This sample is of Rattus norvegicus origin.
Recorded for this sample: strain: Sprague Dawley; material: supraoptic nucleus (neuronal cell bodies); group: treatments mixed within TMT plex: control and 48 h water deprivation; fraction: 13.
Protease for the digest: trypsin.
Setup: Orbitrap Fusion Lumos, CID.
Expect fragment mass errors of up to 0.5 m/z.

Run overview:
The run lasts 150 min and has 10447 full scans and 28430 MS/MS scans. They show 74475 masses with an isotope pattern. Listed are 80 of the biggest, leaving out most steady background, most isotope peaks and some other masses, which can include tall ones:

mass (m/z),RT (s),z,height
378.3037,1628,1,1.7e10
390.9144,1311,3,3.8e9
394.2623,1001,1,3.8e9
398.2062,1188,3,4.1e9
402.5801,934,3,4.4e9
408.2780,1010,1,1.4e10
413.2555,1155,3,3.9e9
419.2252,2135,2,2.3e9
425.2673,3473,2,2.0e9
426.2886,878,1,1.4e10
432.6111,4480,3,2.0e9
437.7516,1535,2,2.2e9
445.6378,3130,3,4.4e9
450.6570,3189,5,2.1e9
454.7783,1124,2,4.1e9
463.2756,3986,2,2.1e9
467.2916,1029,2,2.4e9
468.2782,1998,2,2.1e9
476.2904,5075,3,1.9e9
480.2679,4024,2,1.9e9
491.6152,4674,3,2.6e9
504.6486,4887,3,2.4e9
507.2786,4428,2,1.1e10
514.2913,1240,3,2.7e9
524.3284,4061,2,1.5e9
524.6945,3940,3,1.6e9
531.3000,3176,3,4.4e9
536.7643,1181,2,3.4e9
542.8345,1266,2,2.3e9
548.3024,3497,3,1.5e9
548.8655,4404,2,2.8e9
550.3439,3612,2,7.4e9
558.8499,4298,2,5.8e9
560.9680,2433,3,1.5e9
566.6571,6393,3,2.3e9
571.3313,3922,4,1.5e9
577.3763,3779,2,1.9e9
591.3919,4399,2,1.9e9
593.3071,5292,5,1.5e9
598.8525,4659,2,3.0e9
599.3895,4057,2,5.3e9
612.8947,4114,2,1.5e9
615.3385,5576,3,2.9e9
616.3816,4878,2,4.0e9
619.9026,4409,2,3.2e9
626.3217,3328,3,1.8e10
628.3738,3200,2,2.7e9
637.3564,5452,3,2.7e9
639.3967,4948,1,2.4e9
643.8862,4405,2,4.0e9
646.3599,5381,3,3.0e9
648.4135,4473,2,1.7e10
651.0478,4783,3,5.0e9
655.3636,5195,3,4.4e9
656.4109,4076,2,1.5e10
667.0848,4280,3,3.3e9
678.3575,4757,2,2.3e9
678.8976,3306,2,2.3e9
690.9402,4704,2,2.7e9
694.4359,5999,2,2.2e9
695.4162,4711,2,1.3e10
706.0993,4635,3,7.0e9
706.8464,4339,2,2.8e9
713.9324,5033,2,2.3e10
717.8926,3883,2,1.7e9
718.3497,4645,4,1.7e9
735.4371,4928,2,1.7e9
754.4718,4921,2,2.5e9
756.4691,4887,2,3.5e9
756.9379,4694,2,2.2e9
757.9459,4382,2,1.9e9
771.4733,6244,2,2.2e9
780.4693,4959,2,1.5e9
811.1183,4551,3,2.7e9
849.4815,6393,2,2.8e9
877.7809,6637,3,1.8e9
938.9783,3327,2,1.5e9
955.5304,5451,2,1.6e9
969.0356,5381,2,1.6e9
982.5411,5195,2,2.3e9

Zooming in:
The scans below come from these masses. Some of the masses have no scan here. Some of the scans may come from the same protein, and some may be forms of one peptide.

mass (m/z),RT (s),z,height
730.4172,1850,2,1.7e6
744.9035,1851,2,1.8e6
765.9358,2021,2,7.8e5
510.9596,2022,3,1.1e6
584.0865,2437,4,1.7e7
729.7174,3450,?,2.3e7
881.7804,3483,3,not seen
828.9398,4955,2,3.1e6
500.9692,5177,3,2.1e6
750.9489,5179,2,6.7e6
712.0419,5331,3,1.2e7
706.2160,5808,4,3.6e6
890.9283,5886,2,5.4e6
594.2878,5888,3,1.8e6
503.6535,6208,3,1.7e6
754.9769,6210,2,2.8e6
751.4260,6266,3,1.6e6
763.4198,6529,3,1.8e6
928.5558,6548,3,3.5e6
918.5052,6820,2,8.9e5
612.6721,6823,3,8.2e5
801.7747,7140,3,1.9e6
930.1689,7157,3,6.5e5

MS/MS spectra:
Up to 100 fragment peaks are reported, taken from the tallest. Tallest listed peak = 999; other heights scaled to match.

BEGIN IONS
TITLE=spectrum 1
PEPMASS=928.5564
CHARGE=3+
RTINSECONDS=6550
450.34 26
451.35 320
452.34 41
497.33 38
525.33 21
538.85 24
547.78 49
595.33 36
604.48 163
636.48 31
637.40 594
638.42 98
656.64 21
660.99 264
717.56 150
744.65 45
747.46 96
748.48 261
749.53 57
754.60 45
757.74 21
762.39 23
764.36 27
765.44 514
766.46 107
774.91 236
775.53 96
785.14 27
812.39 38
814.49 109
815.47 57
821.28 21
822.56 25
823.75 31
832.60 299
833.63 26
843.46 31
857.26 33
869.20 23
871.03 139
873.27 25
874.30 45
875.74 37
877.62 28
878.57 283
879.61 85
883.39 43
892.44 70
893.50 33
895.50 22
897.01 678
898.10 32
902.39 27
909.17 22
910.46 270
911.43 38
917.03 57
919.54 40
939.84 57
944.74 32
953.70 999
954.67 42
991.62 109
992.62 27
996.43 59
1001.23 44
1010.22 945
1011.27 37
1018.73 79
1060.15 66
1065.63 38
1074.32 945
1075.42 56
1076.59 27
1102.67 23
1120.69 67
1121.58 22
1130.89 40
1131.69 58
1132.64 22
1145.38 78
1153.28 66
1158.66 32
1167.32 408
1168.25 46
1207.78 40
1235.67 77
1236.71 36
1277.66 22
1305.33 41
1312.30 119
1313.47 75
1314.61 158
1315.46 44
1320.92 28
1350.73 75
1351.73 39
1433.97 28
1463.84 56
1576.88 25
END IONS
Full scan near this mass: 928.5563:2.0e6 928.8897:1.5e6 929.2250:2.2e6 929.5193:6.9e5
Labelled peaks: 451.35 is y1 +K(tmtpro), 637.40 is y2 +W, 765.44 is y3 +Q, 878.57 is y4 +I, 991.62 is y5 +L, 1120.69 is y6 +E, 1235.67 is y7 +D, 1350.73 is y8 +D, 1463.84 is y9 +L, 1576.88 is y10 +I, 1207.78 is b5, 604.48 is b5++, 1320.92 is b6 +I, 660.99 is b6++, 1433.97 is b7 +L, 717.56 is b7++, 774.91 is b8++ +D, 832.60 is b9++ +D, 897.01 is b10++ +E, 953.70 is b11++ +L, 1010.22 is b12++ +I, 1074.32 is b13++ +Q, 1167.32 is b14++ +W, 747.46 is y3-H2O, 748.48 is y3-NH3, 1102.67 is y6-H2O, 452.34 is y1 iso1, 638.42 is y2 iso1, 749.53 is y3-NH3 iso1, 766.46 is y3 iso1, 879.61 is y4 iso1, 992.62 is y5 iso1, 1121.58 is y6 iso1, 1236.71 is y7 iso1, 1351.73 is y8 iso1
Best hit: (tmtpro)-K(tmtpro)QQTIILDDELIQWK(tmtpro)
Chance of being right: 99%
From: Signal transducer and activator of transcription 5A (Stat5a, Q62771) (or a close relative)

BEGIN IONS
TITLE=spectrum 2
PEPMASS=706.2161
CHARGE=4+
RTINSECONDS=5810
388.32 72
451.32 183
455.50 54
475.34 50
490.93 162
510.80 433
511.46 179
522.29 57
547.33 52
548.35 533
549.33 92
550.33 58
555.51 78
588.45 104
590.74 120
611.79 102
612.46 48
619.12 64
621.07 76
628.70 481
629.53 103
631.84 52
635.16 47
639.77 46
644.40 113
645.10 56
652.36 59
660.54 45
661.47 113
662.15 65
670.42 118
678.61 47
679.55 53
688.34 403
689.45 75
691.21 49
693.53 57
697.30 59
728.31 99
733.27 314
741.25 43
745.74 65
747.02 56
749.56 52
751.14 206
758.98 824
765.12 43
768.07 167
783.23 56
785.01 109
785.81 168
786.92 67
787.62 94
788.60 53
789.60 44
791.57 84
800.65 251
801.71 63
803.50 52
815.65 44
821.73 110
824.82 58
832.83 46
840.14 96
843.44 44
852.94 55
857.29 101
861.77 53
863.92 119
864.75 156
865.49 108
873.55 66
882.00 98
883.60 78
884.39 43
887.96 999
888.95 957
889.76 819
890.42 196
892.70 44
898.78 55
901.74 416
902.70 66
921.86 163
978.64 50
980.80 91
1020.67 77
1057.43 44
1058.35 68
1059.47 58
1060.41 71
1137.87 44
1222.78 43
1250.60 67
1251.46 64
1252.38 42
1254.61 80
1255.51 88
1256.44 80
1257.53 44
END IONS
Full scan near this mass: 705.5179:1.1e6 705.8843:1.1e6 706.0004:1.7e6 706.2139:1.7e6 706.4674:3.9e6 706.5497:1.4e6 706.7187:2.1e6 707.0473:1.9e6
Labelled peaks: 451.32 is y1 +K(tmtpro), 548.35 is y2 +P, 980.80 is y3 +K(tmtpro), 490.93 is y3++, 1222.78 is y5 +LE, 661.47 is y6++ +V, 768.07 is y8++ +NV, 901.74 is y11++ +PGL, 475.34 is b2 +(tmtpro)-GL, 588.45 is b3 +L, 1020.67 is b4 +K(tmtpro), 510.80 is b4++, 644.40 is b7++ +PGL, 751.14 is b9++ +NV, 800.65 is b10++ +V, 857.29 is b11++ +L, 921.86 is b12++ +E, 758.98 is b13+++ or y8-H2O++, 791.57 is b10-H2O++ or b14+++, 549.33 is y2 iso1
Best hit: (tmtpro)-GLLK(tmtpro)PGLNVVLEK(tmtpro)PK(tmtpro)
Chance of being right: 99%
From: EBNA1 binding protein 2 (Ebna1bp2, M0RDZ0)

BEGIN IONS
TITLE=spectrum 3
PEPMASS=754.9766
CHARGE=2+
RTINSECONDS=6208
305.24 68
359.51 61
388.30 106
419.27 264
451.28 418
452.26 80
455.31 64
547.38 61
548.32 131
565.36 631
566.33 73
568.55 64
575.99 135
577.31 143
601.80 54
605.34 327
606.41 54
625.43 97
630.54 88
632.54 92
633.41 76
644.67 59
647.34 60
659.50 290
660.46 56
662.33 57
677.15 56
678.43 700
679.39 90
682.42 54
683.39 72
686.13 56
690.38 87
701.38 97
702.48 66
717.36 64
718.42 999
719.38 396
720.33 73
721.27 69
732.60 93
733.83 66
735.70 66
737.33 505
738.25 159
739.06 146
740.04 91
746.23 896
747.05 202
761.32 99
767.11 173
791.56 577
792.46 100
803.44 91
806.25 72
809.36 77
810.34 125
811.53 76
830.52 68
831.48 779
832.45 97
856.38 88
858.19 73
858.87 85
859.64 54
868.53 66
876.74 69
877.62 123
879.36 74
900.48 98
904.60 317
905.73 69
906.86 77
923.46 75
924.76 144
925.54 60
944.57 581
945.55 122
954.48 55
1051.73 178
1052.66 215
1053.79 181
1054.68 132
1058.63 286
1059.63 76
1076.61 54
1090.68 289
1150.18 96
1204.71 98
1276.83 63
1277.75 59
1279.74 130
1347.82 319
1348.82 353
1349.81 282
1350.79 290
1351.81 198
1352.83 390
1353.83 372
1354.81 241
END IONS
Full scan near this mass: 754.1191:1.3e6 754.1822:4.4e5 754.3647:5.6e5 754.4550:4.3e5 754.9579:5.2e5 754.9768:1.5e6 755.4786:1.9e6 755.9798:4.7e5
Labelled peaks: 451.28 is y1 +K(tmtpro), 565.36 is y2 +N, 678.43 is y3 +L, 791.56 is y4 +L, 904.60 is y5 +L, 1090.68 is y6 +W, 419.27 is b1 +(tmtpro)-N, 605.34 is b2 +W, 718.42 is b3 +L, 831.48 is b4 +L, 944.57 is b5 +L, 1058.63 is b6 +N, 547.38 is y2-H2O, 548.32 is y2-NH3, 701.38 is b3-NH3, 577.31 is a2, 690.38 is a3, 746.23 is precursor-H2O++, 452.26 is y1 iso1, 566.33 is y2 iso1, 606.41 is b2 iso1, 679.39 is y3 iso1, 719.38 is b3 iso1, 792.46 is y4 iso1, 832.45 is b4 iso1, 905.73 is y5 iso1, 945.55 is b5 iso1, 1059.63 is b6 iso1
Best hit: (tmtpro)-NWLLLNK(tmtpro)
Chance of being right: 99%
From: Ubiquitin carboxyl-terminal hydrolase 32 (Usp32, A0A8I6A5X2)

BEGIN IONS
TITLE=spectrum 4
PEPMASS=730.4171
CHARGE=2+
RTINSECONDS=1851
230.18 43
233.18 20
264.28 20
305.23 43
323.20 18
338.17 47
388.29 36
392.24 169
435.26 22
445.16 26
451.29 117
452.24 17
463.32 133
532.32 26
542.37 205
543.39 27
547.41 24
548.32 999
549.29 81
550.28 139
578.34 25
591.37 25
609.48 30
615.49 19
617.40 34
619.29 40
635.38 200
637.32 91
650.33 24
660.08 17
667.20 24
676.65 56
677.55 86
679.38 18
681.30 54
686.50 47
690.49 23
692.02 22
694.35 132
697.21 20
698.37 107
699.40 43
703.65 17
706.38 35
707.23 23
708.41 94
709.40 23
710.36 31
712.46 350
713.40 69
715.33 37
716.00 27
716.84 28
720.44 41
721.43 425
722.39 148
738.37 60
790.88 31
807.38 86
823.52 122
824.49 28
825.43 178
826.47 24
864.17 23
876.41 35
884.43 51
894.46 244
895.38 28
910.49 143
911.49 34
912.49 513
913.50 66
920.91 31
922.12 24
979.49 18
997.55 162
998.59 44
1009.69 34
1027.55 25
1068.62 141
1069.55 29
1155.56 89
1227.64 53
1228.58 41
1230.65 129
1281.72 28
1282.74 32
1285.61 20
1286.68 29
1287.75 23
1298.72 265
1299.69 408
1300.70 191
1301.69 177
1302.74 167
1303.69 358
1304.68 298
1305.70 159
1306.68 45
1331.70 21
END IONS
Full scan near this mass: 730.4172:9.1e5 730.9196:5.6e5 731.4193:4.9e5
Labelled peaks: 451.29 is y1 +K(tmtpro), 548.32 is y2 +P, 635.38 is y3 +S, 722.39 is y4 +S, 823.52 is y5 +T, 910.49 is y6 +S, 997.55 is y7 +S, 1068.62 is y8 +A, 392.24 is b1 +(tmtpro)-S, 463.32 is b2 +A, 550.28 is b3 +S, 637.32 is b4 +S, 738.37 is b5 +T, 825.43 is b6 +S, 912.49 is b7 +S, 617.40 is y3-H2O, 979.49 is y7-H2O, 532.32 is b3-H2O, 619.29 is b4-H2O, 720.44 is b5-H2O, 807.38 is b6-H2O, 894.46 is b7-H2O, 435.26 is a2, 710.36 is a5, 884.43 is a7, 721.43 is precursor-H2O++, 452.24 is y1 iso1, 549.29 is y2 iso1, 824.49 is y5 iso1, 826.47 is b6 iso1, 895.38 is b7-H2O iso1, 911.49 is y6 iso1, 913.50 is b7 iso1, 998.59 is y7 iso1, 1069.55 is y8 iso1
Best hit: (tmtpro)-SASSTSSPK(tmtpro)
Chance of being right: 99%
From: Myristoylated alanine-rich C-kinase substrate (Marcks, P30009)

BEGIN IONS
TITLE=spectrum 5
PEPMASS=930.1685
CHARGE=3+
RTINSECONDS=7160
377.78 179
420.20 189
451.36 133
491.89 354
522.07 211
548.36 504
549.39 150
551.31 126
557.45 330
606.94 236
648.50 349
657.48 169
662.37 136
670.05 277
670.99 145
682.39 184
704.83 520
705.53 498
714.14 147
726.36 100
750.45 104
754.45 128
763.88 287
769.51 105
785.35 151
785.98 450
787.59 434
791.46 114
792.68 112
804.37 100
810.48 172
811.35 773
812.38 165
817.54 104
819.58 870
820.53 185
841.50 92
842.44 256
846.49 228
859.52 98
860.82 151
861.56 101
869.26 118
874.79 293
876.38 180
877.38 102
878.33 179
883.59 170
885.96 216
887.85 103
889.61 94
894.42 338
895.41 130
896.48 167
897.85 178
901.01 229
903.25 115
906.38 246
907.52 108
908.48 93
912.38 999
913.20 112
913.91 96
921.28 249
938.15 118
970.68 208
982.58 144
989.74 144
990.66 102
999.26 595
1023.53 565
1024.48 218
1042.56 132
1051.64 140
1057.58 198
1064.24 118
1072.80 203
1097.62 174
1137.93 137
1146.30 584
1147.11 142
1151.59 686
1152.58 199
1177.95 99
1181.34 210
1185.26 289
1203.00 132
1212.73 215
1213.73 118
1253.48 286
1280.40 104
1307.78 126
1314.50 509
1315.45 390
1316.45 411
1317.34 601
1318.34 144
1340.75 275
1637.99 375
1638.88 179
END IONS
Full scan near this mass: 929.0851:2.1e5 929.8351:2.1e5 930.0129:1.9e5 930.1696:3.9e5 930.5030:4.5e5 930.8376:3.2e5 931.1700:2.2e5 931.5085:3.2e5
Labelled peaks: 754.45 is y3 +K(tmtpro)FR, 377.78 is y3++, 982.58 is y5 +LD, 491.89 is y5++, 1097.62 is y6 +D, 1340.75 is y9 +SGV, 1637.99 is y12 +PSI, 819.58 is y12++, 883.59 is y13++ +Q, 989.74 is y15++ +LV, 1185.26 is y18++ +MME, 420.20 is b1 +(tmtpro)-D, 551.31 is b2 +M, 682.39 is b3 +M, 811.35 is b4 +E, 1023.53 is b6 +LV, 1151.59 is b7 +Q, 846.49 is b13++, 1307.78 is b18++, 896.48 is a5, 812.38 is b4 iso1, 1024.48 is b6 iso1, 1152.58 is b7 iso1, 1638.88 is y12 iso1
Best hit: (tmtpro)-DMMELVQPSISGVDLDK(tmtpro)FR
Chance of being right: 99%
From: Secretagogin (Scgn, Q6R556)

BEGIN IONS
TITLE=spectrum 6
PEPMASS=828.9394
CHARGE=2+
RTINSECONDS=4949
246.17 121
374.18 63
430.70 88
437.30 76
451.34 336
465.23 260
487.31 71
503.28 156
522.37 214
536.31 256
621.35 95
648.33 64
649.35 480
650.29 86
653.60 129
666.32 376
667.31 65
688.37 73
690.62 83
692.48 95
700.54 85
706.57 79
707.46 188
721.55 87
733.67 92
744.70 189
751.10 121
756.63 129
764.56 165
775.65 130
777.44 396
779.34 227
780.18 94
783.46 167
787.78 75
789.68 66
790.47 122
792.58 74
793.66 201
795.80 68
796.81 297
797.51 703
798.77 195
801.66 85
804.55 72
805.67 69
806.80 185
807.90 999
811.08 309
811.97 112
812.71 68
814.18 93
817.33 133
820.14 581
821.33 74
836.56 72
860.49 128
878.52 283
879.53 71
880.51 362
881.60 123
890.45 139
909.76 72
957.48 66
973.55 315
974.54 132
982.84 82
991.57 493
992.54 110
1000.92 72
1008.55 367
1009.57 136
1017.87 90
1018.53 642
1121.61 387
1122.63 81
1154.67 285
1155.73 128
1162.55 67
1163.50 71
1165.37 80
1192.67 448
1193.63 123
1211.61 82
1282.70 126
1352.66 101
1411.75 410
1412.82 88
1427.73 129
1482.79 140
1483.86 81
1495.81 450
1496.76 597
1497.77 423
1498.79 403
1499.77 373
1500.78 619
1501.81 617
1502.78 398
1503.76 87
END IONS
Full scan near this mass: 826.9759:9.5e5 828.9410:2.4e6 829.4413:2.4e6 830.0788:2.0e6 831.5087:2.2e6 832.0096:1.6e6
Labelled peaks: 246.17 is y2 +AR, 503.28 is y5 +GAE, 666.32 is y6 +Y, 779.34 is y7 +I, 880.51 is y8 +T, 1008.55 is y9 +Q, 1121.61 is y10 +L, 1192.67 is y11 +A, 465.23 is b1 +(tmtpro)-C(cam), 536.31 is b2 +A, 649.35 is b3 +L, 777.44 is b4 +Q, 878.52 is b5 +T, 991.57 is b6 +I, 1154.67 is b7 +Y, 1211.61 is b8 +G, 1282.70 is b9 +A, 1411.75 is b10 +E, 1482.79 is b11 +A, 648.33 is y6-H2O, 860.49 is b5-H2O, 973.55 is b6-H2O, 437.30 is a1, 621.35 is a3, 820.14 is precursor-H2O++, 650.29 is b3 iso1, 667.31 is y6 iso1, 780.18 is y7 iso1, 879.53 is b5 iso1, 881.60 is y8 iso1, 992.54 is b6 iso1, 1009.57 is y9 iso1, 1122.63 is y10 iso1, 1155.73 is b7 iso1, 1412.82 is b10 iso1, 1483.86 is b11 iso1
Best hit: (tmtpro)-C(cam)ALQTIYGAEAR
Chance of being right: 99%
From: Succinate dehydrogenase [ubiquinone] flavoprotein subunit, mitochondrial (Sdha, Q920L2)

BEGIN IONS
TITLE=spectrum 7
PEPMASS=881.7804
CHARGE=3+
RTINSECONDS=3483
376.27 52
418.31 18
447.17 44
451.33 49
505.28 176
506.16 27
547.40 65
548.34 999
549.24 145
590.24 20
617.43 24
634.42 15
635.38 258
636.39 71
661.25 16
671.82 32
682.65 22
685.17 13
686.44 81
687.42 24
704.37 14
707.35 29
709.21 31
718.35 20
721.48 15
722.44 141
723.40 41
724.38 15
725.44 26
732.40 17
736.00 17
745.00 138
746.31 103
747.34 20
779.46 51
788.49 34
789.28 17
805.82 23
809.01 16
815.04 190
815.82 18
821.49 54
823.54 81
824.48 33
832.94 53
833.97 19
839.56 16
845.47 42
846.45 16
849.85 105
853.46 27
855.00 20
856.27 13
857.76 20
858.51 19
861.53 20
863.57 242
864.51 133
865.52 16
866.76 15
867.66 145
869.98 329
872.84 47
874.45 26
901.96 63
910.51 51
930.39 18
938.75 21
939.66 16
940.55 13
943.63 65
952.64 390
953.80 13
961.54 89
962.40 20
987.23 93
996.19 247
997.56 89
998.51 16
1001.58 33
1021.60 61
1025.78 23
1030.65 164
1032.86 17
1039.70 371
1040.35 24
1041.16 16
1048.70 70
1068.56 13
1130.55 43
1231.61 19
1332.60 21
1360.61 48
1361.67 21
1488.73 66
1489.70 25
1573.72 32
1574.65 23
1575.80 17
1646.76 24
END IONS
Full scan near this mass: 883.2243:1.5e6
Against scan 4, the neutral mass is about 1183.50 Da heavier. Recurring here: that scan's y1, y2, y3, y4, y5, y6 and y7. Moved by the same mass: scan 4's b2 to 1646.76 (b15 here).
Labelled peaks: 451.33 is y1 +K(tmtpro), 548.34 is y2 +P, 635.38 is y3 +S, 722.44 is y4 +S, 823.54 is y5 +T, 910.51 is y6 +S, 997.56 is y7 +S, 1021.60 is y19++, 376.27 is b1 +(tmtpro)-A, 505.28 is b2 +E, 746.31 is b5 +PGS, 1001.58 is b8 +PSA, 1130.55 is b9 +E, 1360.61 is b11 +TE, 1488.73 is b13 +GA, 745.00 is b13++, 788.49 is b14++ +S, 1646.76 is b15 +A, 867.66 is b16++ +S, 961.54 is b18++ +ST, 1048.70 is b20++ +SS, 617.43 is y3-H2O, 671.82 is b11-H2O++, 779.46 is b14-H2O++, 815.04 is b15-H2O++, 901.96 is b17-H2O++, 952.64 is b18-H2O++, 996.19 is b19-H2O++, 1039.70 is b20-H2O++, 506.16 is b2 iso1, 549.24 is y2 iso1, 636.39 is y3 iso1, 723.40 is y4 iso1, 747.34 is b5 iso1, 824.48 is y5 iso1, 998.51 is y7 iso1, 1361.67 is b11 iso1, 1489.70 is b13 iso1
Best hit: (tmtpro)-AEPGSPSAETEGASASSTSSPK(tmtpro)
Chance of being right: 99%
From: Myristoylated alanine-rich C-kinase substrate (Marcks, P30009)

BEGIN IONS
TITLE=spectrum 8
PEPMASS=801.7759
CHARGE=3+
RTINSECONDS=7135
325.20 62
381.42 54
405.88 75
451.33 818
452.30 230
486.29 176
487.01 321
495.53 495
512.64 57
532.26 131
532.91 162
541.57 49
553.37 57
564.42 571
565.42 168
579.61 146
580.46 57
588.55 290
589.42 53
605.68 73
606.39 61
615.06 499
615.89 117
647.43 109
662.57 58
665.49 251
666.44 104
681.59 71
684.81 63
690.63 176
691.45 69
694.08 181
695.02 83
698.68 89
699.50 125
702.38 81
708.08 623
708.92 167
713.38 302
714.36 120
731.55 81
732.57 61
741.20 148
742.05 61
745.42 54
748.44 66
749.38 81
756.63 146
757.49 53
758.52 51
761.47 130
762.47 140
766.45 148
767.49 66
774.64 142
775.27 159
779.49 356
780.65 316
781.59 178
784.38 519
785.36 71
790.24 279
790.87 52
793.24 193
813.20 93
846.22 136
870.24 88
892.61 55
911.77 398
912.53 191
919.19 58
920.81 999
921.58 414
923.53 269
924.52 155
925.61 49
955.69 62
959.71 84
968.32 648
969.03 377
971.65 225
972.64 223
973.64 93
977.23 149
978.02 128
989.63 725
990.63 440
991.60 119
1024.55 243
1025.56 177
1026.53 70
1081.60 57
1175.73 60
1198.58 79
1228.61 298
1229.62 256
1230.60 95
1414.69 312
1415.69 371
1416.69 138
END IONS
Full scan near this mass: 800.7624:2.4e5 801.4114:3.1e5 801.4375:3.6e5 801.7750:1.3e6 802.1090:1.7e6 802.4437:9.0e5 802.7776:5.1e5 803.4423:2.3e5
Labelled peaks: 451.33 is y1 +K(tmtpro), 564.42 is y2 +L, 665.49 is y3 +T, 779.49 is y4 +N, 892.61 is y5 +I, 989.63 is y6 +P, 495.53 is y6++, 1175.73 is y7 +W, 588.55 is y7++, 690.63 is y9++ +GM(ox), 741.20 is y10++ +T, 846.22 is y12++ +PL, 553.37 is b2 +(tmtpro)-FT, 713.38 is b3 +C(cam), 923.53 is b5 +PL, 1024.55 is b6 +T, 1081.60 is b7 +G, 1228.61 is b8 +M(ox), 615.06 is b8++, 1414.69 is b9 +W, 708.08 is b9++, 756.63 is b10++ +P, 813.20 is b11++ +I, 870.24 is b12++ +N, 920.81 is b13++ +T, 977.23 is b14++ +L, 647.43 is y3-H2O, 761.47 is y4-H2O, 762.47 is y4-NH3, 971.65 is y6-H2O, 681.59 is y9-H2O++, 532.26 is b7-H2O++, 565.42 is y2 iso1, 666.44 is y3 iso1, 714.36 is b3 iso1, 924.52 is b5 iso1, 990.63 is y6 iso1, 1025.56 is b6 iso1, 1229.62 is b8 iso1
Best hit: (tmtpro)-FTC(cam)PLTGM(ox)WPINTLK(tmtpro)
Chance of being right: 99%
From: Beta-2-glycoprotein 1 (Apoh, A6HK92)

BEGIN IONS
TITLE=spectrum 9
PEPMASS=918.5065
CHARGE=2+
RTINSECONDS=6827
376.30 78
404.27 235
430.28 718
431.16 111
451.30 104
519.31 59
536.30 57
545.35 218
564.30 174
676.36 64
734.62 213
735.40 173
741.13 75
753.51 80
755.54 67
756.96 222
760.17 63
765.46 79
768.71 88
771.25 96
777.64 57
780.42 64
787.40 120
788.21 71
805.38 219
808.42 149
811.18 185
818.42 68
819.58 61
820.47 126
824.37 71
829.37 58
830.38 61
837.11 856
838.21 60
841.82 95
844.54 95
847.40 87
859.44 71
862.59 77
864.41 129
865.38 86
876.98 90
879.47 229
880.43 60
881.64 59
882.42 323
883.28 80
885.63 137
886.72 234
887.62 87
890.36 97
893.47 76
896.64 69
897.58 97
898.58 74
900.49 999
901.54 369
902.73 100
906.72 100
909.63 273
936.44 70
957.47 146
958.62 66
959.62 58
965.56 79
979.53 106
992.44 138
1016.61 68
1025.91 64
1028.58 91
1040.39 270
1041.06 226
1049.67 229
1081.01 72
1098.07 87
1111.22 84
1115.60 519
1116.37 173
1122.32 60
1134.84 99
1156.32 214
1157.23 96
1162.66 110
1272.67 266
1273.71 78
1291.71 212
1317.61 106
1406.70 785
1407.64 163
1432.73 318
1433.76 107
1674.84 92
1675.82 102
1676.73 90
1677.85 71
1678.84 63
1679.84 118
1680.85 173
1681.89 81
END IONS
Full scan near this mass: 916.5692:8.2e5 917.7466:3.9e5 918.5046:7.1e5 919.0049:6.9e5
Labelled peaks: 430.28 is y4, 545.35 is y5 +N(deam), 787.40 is y7 +LE, 900.49 is y8 +I, 957.47 is y9 +G, 1028.58 is y10 +A, 1272.67 is y12 +PF, 1432.73 is y13 +C(cam), 404.27 is b1 +(tmtpro)-V, 564.30 is b2 +C(cam), 808.42 is b4 +PF, 879.47 is b5 +A, 936.44 is b6 +G, 1049.67 is b7 +I, 1162.66 is b8 +L, 1291.71 is b9 +E, 1406.70 is b10 +N(deam), 376.30 is a1, 536.30 is a2, 780.42 is a4, 909.63 is precursor-H2O++, 431.16 is y4 iso1, 788.21 is y7 iso1, 880.43 is b5 iso1, 901.54 is y8 iso1, 958.62 is y9 iso1, 1407.64 is b10 iso1, 1433.76 is y13 iso1
Best hit: (tmtpro)-VC(cam)PFAGILEN(deam)GVVR
Chance of being right: 99%
From: Beta-2-glycoprotein 1 (Apoh, A6HK92)

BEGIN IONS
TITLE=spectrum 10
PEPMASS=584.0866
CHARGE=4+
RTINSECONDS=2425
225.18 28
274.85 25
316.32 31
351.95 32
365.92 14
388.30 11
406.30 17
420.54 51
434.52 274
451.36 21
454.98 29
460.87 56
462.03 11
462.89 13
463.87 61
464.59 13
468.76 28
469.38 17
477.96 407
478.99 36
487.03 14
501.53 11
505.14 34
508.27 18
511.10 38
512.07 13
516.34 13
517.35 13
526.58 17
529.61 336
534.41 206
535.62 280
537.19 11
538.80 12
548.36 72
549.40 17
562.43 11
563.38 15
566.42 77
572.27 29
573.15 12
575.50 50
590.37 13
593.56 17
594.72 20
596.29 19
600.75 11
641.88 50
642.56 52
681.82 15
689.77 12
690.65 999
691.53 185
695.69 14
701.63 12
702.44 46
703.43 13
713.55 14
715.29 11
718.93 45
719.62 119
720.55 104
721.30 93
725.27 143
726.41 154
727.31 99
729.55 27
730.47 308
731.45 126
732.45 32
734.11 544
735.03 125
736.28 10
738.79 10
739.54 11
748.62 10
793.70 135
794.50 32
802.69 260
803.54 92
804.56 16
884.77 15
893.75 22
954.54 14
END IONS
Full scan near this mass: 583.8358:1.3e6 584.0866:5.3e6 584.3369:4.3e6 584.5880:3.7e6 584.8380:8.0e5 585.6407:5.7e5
Labelled peaks: 451.36 is y1 +K(tmtpro), 548.36 is y2 +P, 274.85 is y2++, 641.88 is y9++, 690.65 is y10++ +P, 734.11 is y11++ +S, 802.69 is y12++ +H, 535.62 is y12+++, 534.41 is b2 +(tmtpro)-TQ, 730.47 is b4 +PV, 434.52 is b5++ +H, 477.96 is b6++ +S, 893.75 is b14++, 793.70 is y12-H2O++, 549.40 is y2 iso1, 731.45 is b4 iso1
Best hit: (tmtpro)-TQPVHSPPPREPSAPK(tmtpro)
Chance of being right: 99%
From: Neural cell adhesion molecule 1 (Ncam1, A0A0G2K0M8)

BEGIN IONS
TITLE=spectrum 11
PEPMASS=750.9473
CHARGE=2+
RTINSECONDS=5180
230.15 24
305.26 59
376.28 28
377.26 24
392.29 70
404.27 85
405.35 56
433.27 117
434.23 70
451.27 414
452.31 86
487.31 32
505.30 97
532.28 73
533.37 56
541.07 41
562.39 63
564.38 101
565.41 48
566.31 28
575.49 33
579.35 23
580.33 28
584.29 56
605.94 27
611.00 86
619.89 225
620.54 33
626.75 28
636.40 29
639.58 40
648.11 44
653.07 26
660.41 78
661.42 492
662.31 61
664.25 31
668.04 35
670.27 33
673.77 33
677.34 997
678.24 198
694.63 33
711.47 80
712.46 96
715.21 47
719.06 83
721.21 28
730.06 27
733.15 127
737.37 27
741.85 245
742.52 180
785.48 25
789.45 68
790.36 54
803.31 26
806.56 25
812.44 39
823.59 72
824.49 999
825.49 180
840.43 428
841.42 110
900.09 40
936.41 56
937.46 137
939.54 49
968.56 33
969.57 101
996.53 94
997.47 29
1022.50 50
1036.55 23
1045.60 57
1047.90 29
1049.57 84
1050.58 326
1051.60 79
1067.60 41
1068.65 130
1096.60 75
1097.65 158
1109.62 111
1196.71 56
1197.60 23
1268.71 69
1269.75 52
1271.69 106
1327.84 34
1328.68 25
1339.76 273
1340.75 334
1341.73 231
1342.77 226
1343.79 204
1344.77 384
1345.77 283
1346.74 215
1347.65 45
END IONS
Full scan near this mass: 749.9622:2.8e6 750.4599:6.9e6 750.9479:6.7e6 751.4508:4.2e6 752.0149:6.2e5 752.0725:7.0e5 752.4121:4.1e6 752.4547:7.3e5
Labelled peaks: 451.27 is y1 +K(tmtpro), 564.38 is y2 +L, 661.42 is y3 +P, 824.49 is y4 +Y, 939.54 is y5 +D, 996.53 is y6 +G, 1109.62 is y7 +L, 392.29 is b1 +(tmtpro)-S, 505.30 is b2 +L, 562.39 is b3 +G, 677.34 is b4 +D, 840.43 is b5 +Y, 937.46 is b6 +P, 1050.58 is b7 +L, 433.27 is y1-H2O, 487.31 is b2-H2O, 812.44 is a5, 741.85 is precursor-H2O++, 452.31 is y1 iso1, 565.41 is y2 iso1, 662.31 is y3 iso1, 678.24 is b4 iso1, 825.49 is y4 iso1, 841.42 is b5 iso1, 997.47 is y6 iso1, 1051.60 is b7 iso1
Best hit: (tmtpro)-SLGDYPLK(tmtpro)
Chance of being right: 99%
From: Protein phosphatase 1L (Ppm1l, A6J5N2)

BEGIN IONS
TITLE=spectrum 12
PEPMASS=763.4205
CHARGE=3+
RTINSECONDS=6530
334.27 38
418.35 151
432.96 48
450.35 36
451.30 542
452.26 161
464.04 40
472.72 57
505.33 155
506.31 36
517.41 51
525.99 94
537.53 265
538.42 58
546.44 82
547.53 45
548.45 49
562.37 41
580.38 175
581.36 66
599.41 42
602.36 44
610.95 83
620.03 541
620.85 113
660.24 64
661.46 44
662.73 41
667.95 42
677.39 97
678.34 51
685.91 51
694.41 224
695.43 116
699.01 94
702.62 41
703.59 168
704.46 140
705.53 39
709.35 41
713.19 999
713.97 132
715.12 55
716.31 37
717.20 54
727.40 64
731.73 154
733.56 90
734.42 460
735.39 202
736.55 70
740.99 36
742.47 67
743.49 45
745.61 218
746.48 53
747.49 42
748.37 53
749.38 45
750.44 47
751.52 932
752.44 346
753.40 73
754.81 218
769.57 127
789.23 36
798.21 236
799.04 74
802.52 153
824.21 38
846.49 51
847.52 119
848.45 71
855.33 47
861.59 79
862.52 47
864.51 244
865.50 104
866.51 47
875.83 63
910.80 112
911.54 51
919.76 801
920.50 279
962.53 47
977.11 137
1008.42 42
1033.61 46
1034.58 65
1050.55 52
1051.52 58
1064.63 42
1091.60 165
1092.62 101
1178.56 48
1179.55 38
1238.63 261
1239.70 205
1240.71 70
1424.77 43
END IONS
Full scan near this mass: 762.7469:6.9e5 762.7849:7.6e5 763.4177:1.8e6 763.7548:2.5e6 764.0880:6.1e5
Labelled peaks: 451.30 is y1 +K(tmtpro), 580.38 is y2 +E, 694.41 is y3 +N, 751.52 is y4 +G, 864.51 is y5 +L, 1050.55 is y6 +W, 525.99 is y6++, 599.41 is y7++ +F, 418.35 is b1 +(tmtpro)-L, 505.33 is b2 +S, 602.36 is b3 +P, 861.59 is b6 +TGT, 962.53 is b7 +T, 1091.60 is b8 +E, 546.44 is b8++, 1238.63 is b9 +F, 620.03 is b9++, 1424.77 is b10 +W, 713.19 is b10++, 769.57 is b11++ +L, 798.21 is b12++ +G, 919.76 is b14++ +NE, 562.37 is y2-H2O, 677.39 is y3-NH3, 734.42 is y4-NH3, 847.52 is y5-NH3, 1033.61 is y6-NH3, 742.47 is b5-H2O, 537.53 is b8-H2O++, 610.95 is b9-H2O++, 452.26 is y1 iso1, 506.31 is b2 iso1, 581.36 is y2 iso1, 678.34 is y3-NH3 iso1, 695.43 is y3 iso1, 735.39 is y4-NH3 iso1, 752.44 is y4 iso1, 848.45 is y5-NH3 iso1, 862.52 is b6 iso1, 865.50 is y5 iso1, 1092.62 is b8 iso1, 1239.70 is b9 iso1
Best hit: (tmtpro)-LSPTGTTEFWLGNEK(tmtpro)
Chance of being right: 99%
From: Fibrinogen gamma chain (Fgg, P02680)

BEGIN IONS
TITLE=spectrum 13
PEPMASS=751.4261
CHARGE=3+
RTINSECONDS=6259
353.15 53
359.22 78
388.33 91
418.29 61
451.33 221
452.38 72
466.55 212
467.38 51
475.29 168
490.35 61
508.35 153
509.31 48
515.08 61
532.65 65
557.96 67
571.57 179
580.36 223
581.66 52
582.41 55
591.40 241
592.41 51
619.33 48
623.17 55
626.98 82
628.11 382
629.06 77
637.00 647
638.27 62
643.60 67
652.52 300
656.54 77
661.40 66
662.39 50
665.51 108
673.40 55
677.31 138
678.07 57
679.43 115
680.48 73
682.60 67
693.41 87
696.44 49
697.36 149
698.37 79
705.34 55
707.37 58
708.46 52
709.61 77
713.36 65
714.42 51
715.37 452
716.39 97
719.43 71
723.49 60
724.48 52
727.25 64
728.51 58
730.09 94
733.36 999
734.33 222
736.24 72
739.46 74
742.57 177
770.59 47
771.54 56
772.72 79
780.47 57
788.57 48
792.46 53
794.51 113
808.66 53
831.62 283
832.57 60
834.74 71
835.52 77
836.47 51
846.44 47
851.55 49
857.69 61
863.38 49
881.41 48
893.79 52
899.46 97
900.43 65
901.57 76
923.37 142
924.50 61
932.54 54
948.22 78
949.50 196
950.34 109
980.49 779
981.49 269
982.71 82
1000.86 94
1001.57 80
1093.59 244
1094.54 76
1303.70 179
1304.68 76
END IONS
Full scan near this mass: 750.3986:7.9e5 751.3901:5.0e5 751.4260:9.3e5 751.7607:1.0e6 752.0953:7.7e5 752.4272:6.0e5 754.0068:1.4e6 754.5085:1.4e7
Labelled peaks: 693.41 is y5, 794.51 is y6 +T, 923.37 is y7 +E, 980.49 is y8 +G, 1093.59 is y9 +L, 1303.70 is y11 +PL, 652.52 is y11++, 831.62 is y14++ +PFN, 591.40 is b3 +TGK(tmtpro), 835.52 is b5 +PF, 949.50 is b6 +N, 475.29 is b6++, 580.36 is b8++ +PL, 637.00 is b9++ +L, 665.51 is b10++ +G, 730.09 is b11++ +E, 780.47 is b12++ +T, 932.54 is b6-NH3, 571.57 is b8-H2O++, 628.11 is b9-H2O++, 592.41 is b3 iso1, 836.47 is b5 iso1, 924.50 is y7 iso1, 950.34 is b6 iso1, 981.49 is y8 iso1, 1094.54 is y9 iso1, 1304.68 is y11 iso1
Best hit: TGK(tmtpro)PFNPLLGETYELIR
Chance of being right: 99%
From: Oxysterol-binding protein (Osbpl2, A6KMB6)

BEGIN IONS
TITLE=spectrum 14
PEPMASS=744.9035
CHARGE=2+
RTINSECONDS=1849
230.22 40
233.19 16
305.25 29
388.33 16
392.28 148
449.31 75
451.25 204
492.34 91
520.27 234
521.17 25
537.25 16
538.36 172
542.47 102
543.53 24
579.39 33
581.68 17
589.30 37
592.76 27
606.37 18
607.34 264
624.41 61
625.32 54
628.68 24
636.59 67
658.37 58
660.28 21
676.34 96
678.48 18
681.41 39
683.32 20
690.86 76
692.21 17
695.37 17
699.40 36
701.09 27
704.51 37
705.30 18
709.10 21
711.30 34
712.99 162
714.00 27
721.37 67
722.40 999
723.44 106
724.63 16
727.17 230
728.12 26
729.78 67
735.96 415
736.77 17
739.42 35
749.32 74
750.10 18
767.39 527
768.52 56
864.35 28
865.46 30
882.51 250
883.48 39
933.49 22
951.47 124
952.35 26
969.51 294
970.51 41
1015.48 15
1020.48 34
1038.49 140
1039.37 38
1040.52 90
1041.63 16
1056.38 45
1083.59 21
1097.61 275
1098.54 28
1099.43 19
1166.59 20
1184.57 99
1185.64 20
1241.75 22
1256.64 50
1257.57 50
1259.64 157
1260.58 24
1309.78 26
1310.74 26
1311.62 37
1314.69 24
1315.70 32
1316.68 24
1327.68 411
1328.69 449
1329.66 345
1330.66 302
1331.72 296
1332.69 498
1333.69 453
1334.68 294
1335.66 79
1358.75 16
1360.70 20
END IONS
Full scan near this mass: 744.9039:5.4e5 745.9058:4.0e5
Labelled peaks: 451.25 is y1 +K(tmtpro), 538.36 is y2 +S, 722.40 is y4 +PS, 882.51 is y5 +C(cam), 969.51 is y6 +S, 1040.52 is y7 +A, 1097.61 is y8 +G, 392.28 is b1 +(tmtpro)-S, 449.31 is b2 +G, 520.27 is b3 +A, 607.34 is b4 +S, 767.39 is b5 +C(cam), 864.35 is b6 +P, 951.47 is b7 +S, 1038.49 is b8 +S, 704.51 is y4-H2O, 865.46 is y5-NH3, 589.30 is b4-H2O, 749.32 is b5-H2O, 933.49 is b7-H2O, 1020.48 is b8-H2O, 492.34 is a3, 579.39 is a4, 739.42 is a5, 735.96 is precursor-H2O++, 521.17 is b3 iso1, 723.44 is y4 iso1, 768.52 is b5 iso1, 883.48 is y5 iso1, 952.35 is b7 iso1, 970.51 is y6 iso1, 1039.37 is b8 iso1, 1041.63 is y7 iso1, 1098.54 is y8 iso1
Best hit: (tmtpro)-SGASC(cam)PSSK(tmtpro)
Chance of being right: 99%
From: Ubiquitin carboxyl-terminal hydrolase 32 (Usp32, A0A8I6A5X2)

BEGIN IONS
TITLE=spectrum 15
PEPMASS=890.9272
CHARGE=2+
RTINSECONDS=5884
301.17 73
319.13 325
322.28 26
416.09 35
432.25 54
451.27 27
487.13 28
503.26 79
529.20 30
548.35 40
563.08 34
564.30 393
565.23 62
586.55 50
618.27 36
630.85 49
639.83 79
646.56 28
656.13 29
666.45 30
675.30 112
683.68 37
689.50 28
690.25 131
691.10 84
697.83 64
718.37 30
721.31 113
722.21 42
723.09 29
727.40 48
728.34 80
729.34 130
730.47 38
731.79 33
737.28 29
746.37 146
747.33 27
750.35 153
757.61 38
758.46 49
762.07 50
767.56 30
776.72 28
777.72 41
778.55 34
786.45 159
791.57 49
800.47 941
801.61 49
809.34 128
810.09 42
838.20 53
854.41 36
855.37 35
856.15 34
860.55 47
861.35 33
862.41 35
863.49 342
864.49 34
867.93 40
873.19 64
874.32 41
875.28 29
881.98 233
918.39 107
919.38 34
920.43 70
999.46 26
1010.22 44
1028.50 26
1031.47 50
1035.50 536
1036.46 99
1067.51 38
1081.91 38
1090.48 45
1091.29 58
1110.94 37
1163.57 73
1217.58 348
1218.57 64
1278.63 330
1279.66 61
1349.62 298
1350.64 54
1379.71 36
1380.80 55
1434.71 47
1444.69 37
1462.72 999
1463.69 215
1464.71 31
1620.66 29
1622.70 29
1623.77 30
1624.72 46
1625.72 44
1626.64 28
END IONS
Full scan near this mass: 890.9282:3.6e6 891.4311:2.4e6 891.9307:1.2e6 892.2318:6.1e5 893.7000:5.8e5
Labelled peaks: 319.13 is y2 +HY, 432.25 is y3 +I, 503.26 is y4 +A, 618.27 is y5 +D, 746.37 is y6 +Q, 918.39 is y8 +GD, 1031.47 is y9 +L, 1217.58 is y10 +W, 564.30 is b3 +(tmtpro)-GSD, 750.35 is b4 +W, 863.49 is b5 +L, 920.43 is b6 +G, 1035.50 is b7 +D, 1163.57 is b8 +Q, 1278.63 is b9 +D, 1349.62 is b10 +A, 1462.72 is b11 +I, 800.47 is b12++ +H, 301.17 is y2-H2O, 728.34 is y6-H2O, 729.34 is y6-NH3, 1444.69 is b11-H2O, 1434.71 is a11, 881.98 is precursor-H2O++, 565.23 is b3 iso1, 730.47 is y6-NH3 iso1, 747.33 is y6 iso1, 864.49 is b5 iso1, 919.38 is y8 iso1, 1036.46 is b7 iso1, 1218.57 is y10 iso1, 1279.66 is b9 iso1, 1350.64 is b10 iso1, 1463.69 is b11 iso1
Best hit: (tmtpro)-GSDWLGDQDAIHY
Chance of being right: 99%
From: Succinate dehydrogenase [ubiquinone] flavoprotein subunit, mitochondrial (Sdha, Q920L2)

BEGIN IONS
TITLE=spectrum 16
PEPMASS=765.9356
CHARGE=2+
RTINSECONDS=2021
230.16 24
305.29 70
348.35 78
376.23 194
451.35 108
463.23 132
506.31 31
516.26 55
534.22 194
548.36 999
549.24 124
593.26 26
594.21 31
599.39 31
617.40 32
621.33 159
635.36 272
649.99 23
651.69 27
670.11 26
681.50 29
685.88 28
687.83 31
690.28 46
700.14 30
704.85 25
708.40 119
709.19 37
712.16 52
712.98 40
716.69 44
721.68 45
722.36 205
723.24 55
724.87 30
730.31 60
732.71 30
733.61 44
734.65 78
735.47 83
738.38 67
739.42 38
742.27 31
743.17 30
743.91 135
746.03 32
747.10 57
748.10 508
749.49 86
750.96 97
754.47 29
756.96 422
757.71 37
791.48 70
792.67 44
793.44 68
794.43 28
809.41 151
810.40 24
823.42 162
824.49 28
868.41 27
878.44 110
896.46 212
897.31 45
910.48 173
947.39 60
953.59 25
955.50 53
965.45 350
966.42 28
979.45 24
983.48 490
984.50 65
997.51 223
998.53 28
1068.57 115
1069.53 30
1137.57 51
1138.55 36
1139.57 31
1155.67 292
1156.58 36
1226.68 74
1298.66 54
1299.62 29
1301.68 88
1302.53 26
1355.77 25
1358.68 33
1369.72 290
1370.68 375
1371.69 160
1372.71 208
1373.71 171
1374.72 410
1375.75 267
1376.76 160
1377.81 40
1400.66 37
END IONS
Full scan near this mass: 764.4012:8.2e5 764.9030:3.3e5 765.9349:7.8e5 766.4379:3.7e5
Relative to scan 4, this peptide measures about 71.04 Da heavier. The peaks in common include scan 4's y1, y2, y3, y4, y5, y6, y7 and y8. Shifted by that mass: that scan's b1 to 463.23 (b2 here), b2 to 534.22 (b3 here), b3 to 621.33 (b4 here), b4 to 708.40 (b5 here), b5 to 809.41 (b6 here).
Labelled peaks: 451.35 is y1 +K(tmtpro), 548.36 is y2 +P, 635.36 is y3 +S, 722.36 is y4 +S, 823.42 is y5 +T, 910.48 is y6 +S, 997.51 is y7 +S, 1068.57 is y8 +A, 1155.67 is y9 +S, 376.23 is b1 +(tmtpro)-A, 463.23 is b2 +S, 534.22 is b3 +A, 621.33 is b4 +S, 708.40 is b5 +S, 809.41 is b6 +T, 896.46 is b7 +S, 983.48 is b8 +S, 617.40 is y3-H2O, 979.45 is y7-H2O, 1137.57 is y9-H2O, 516.26 is b3-H2O, 690.28 is b5-H2O, 791.48 is b6-H2O, 878.44 is b7-H2O, 965.45 is b8-H2O, 506.31 is a3, 593.26 is a4, 868.41 is a7, 955.50 is a8, 756.96 is precursor-H2O++, 549.24 is y2 iso1, 723.24 is y4 iso1, 792.67 is b6-H2O iso1, 810.40 is b6 iso1, 824.49 is y5 iso1, 897.31 is b7 iso1, 966.42 is b8-H2O iso1, 984.50 is b8 iso1, 998.53 is y7 iso1, 1069.53 is y8 iso1, 1156.58 is y9 iso1
Best hit: (tmtpro)-ASASSTSSPK(tmtpro)
Chance of being right: 99%
From: Myristoylated alanine-rich C-kinase substrate (Marcks, P30009)

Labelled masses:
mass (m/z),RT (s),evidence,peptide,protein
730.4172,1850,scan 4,(tmtpro)-SASSTSSPK(tmtpro),Marcks
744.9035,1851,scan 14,(tmtpro)-SGASC(cam)PSSK(tmtpro),Usp32
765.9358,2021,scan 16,(tmtpro)-ASASSTSSPK(tmtpro),Marcks
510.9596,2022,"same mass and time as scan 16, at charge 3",(tmtpro)-ASASSTSSPK(tmtpro),Marcks
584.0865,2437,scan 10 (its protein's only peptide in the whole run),(tmtpro)-TQPVHSPPPREPSAPK(tmtpro),Ncam1 (rests on one peptide)
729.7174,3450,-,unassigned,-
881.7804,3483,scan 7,(tmtpro)-AEPGSPSAETEGASASSTSSPK(tmtpro),Marcks
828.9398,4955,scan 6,(tmtpro)-C(cam)ALQTIYGAEAR,Sdha
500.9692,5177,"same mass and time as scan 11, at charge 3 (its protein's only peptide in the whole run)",(tmtpro)-SLGDYPLK(tmtpro),Ppm1l (rests on one peptide)
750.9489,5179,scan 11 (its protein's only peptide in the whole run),(tmtpro)-SLGDYPLK(tmtpro),Ppm1l (rests on one peptide)
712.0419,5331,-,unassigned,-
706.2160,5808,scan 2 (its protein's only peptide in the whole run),(tmtpro)-GLLK(tmtpro)PGLNVVLEK(tmtpro)PK(tmtpro),Ebna1bp2 (rests on one peptide)
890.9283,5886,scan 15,(tmtpro)-GSDWLGDQDAIHY,Sdha
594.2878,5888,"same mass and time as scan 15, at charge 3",(tmtpro)-GSDWLGDQDAIHY,Sdha
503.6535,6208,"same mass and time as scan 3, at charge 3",(tmtpro)-NWLLLNK(tmtpro),Usp32
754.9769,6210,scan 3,(tmtpro)-NWLLLNK(tmtpro),Usp32
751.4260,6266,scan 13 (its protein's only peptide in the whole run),TGK(tmtpro)PFNPLLGETYELIR,Osbpl2 (rests on one peptide)
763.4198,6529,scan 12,(tmtpro)-LSPTGTTEFWLGNEK(tmtpro),Fgg
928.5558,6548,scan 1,(tmtpro)-K(tmtpro)QQTIILDDELIQWK(tmtpro),Stat5a (or a close relative)
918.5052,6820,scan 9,(tmtpro)-VC(cam)PFAGILEN(deam)GVVR,Apoh
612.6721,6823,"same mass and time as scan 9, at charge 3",(tmtpro)-VC(cam)PFAGILEN(deam)GVVR,Apoh
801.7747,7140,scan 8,(tmtpro)-FTC(cam)PLTGM(ox)WPINTLK(tmtpro),Apoh
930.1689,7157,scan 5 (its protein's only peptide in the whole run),(tmtpro)-DMMELVQPSISGVDLDK(tmtpro)FR,Scgn (rests on one peptide)

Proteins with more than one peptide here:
- Scans 3 and 14: 2 peptides of Ubiquitin carboxyl-terminal hydrolase 32 (Usp32, A0A8I6A5X2). These scans cover residues 148-154 and 1409-1417 of its 1630 residues.
- Scans 4, 7 and 16: 3 peptides of Myristoylated alanine-rich C-kinase substrate (Marcks, P30009). These scans cover residues 109-130 of its 309 residues.
- Scans 6 and 15: 2 peptides of Succinate dehydrogenase [ubiquinone] flavoprotein subunit, mitochondrial (Sdha, Q920L2). These scans cover residues 121-133 and 566-577 of its 656 residues.
- Scans 8 and 9: 2 peptides of Beta-2-glycoprotein 1 (Apoh, A6HK92). These scans cover residues 64-78 and 83-96 of its 345 residues.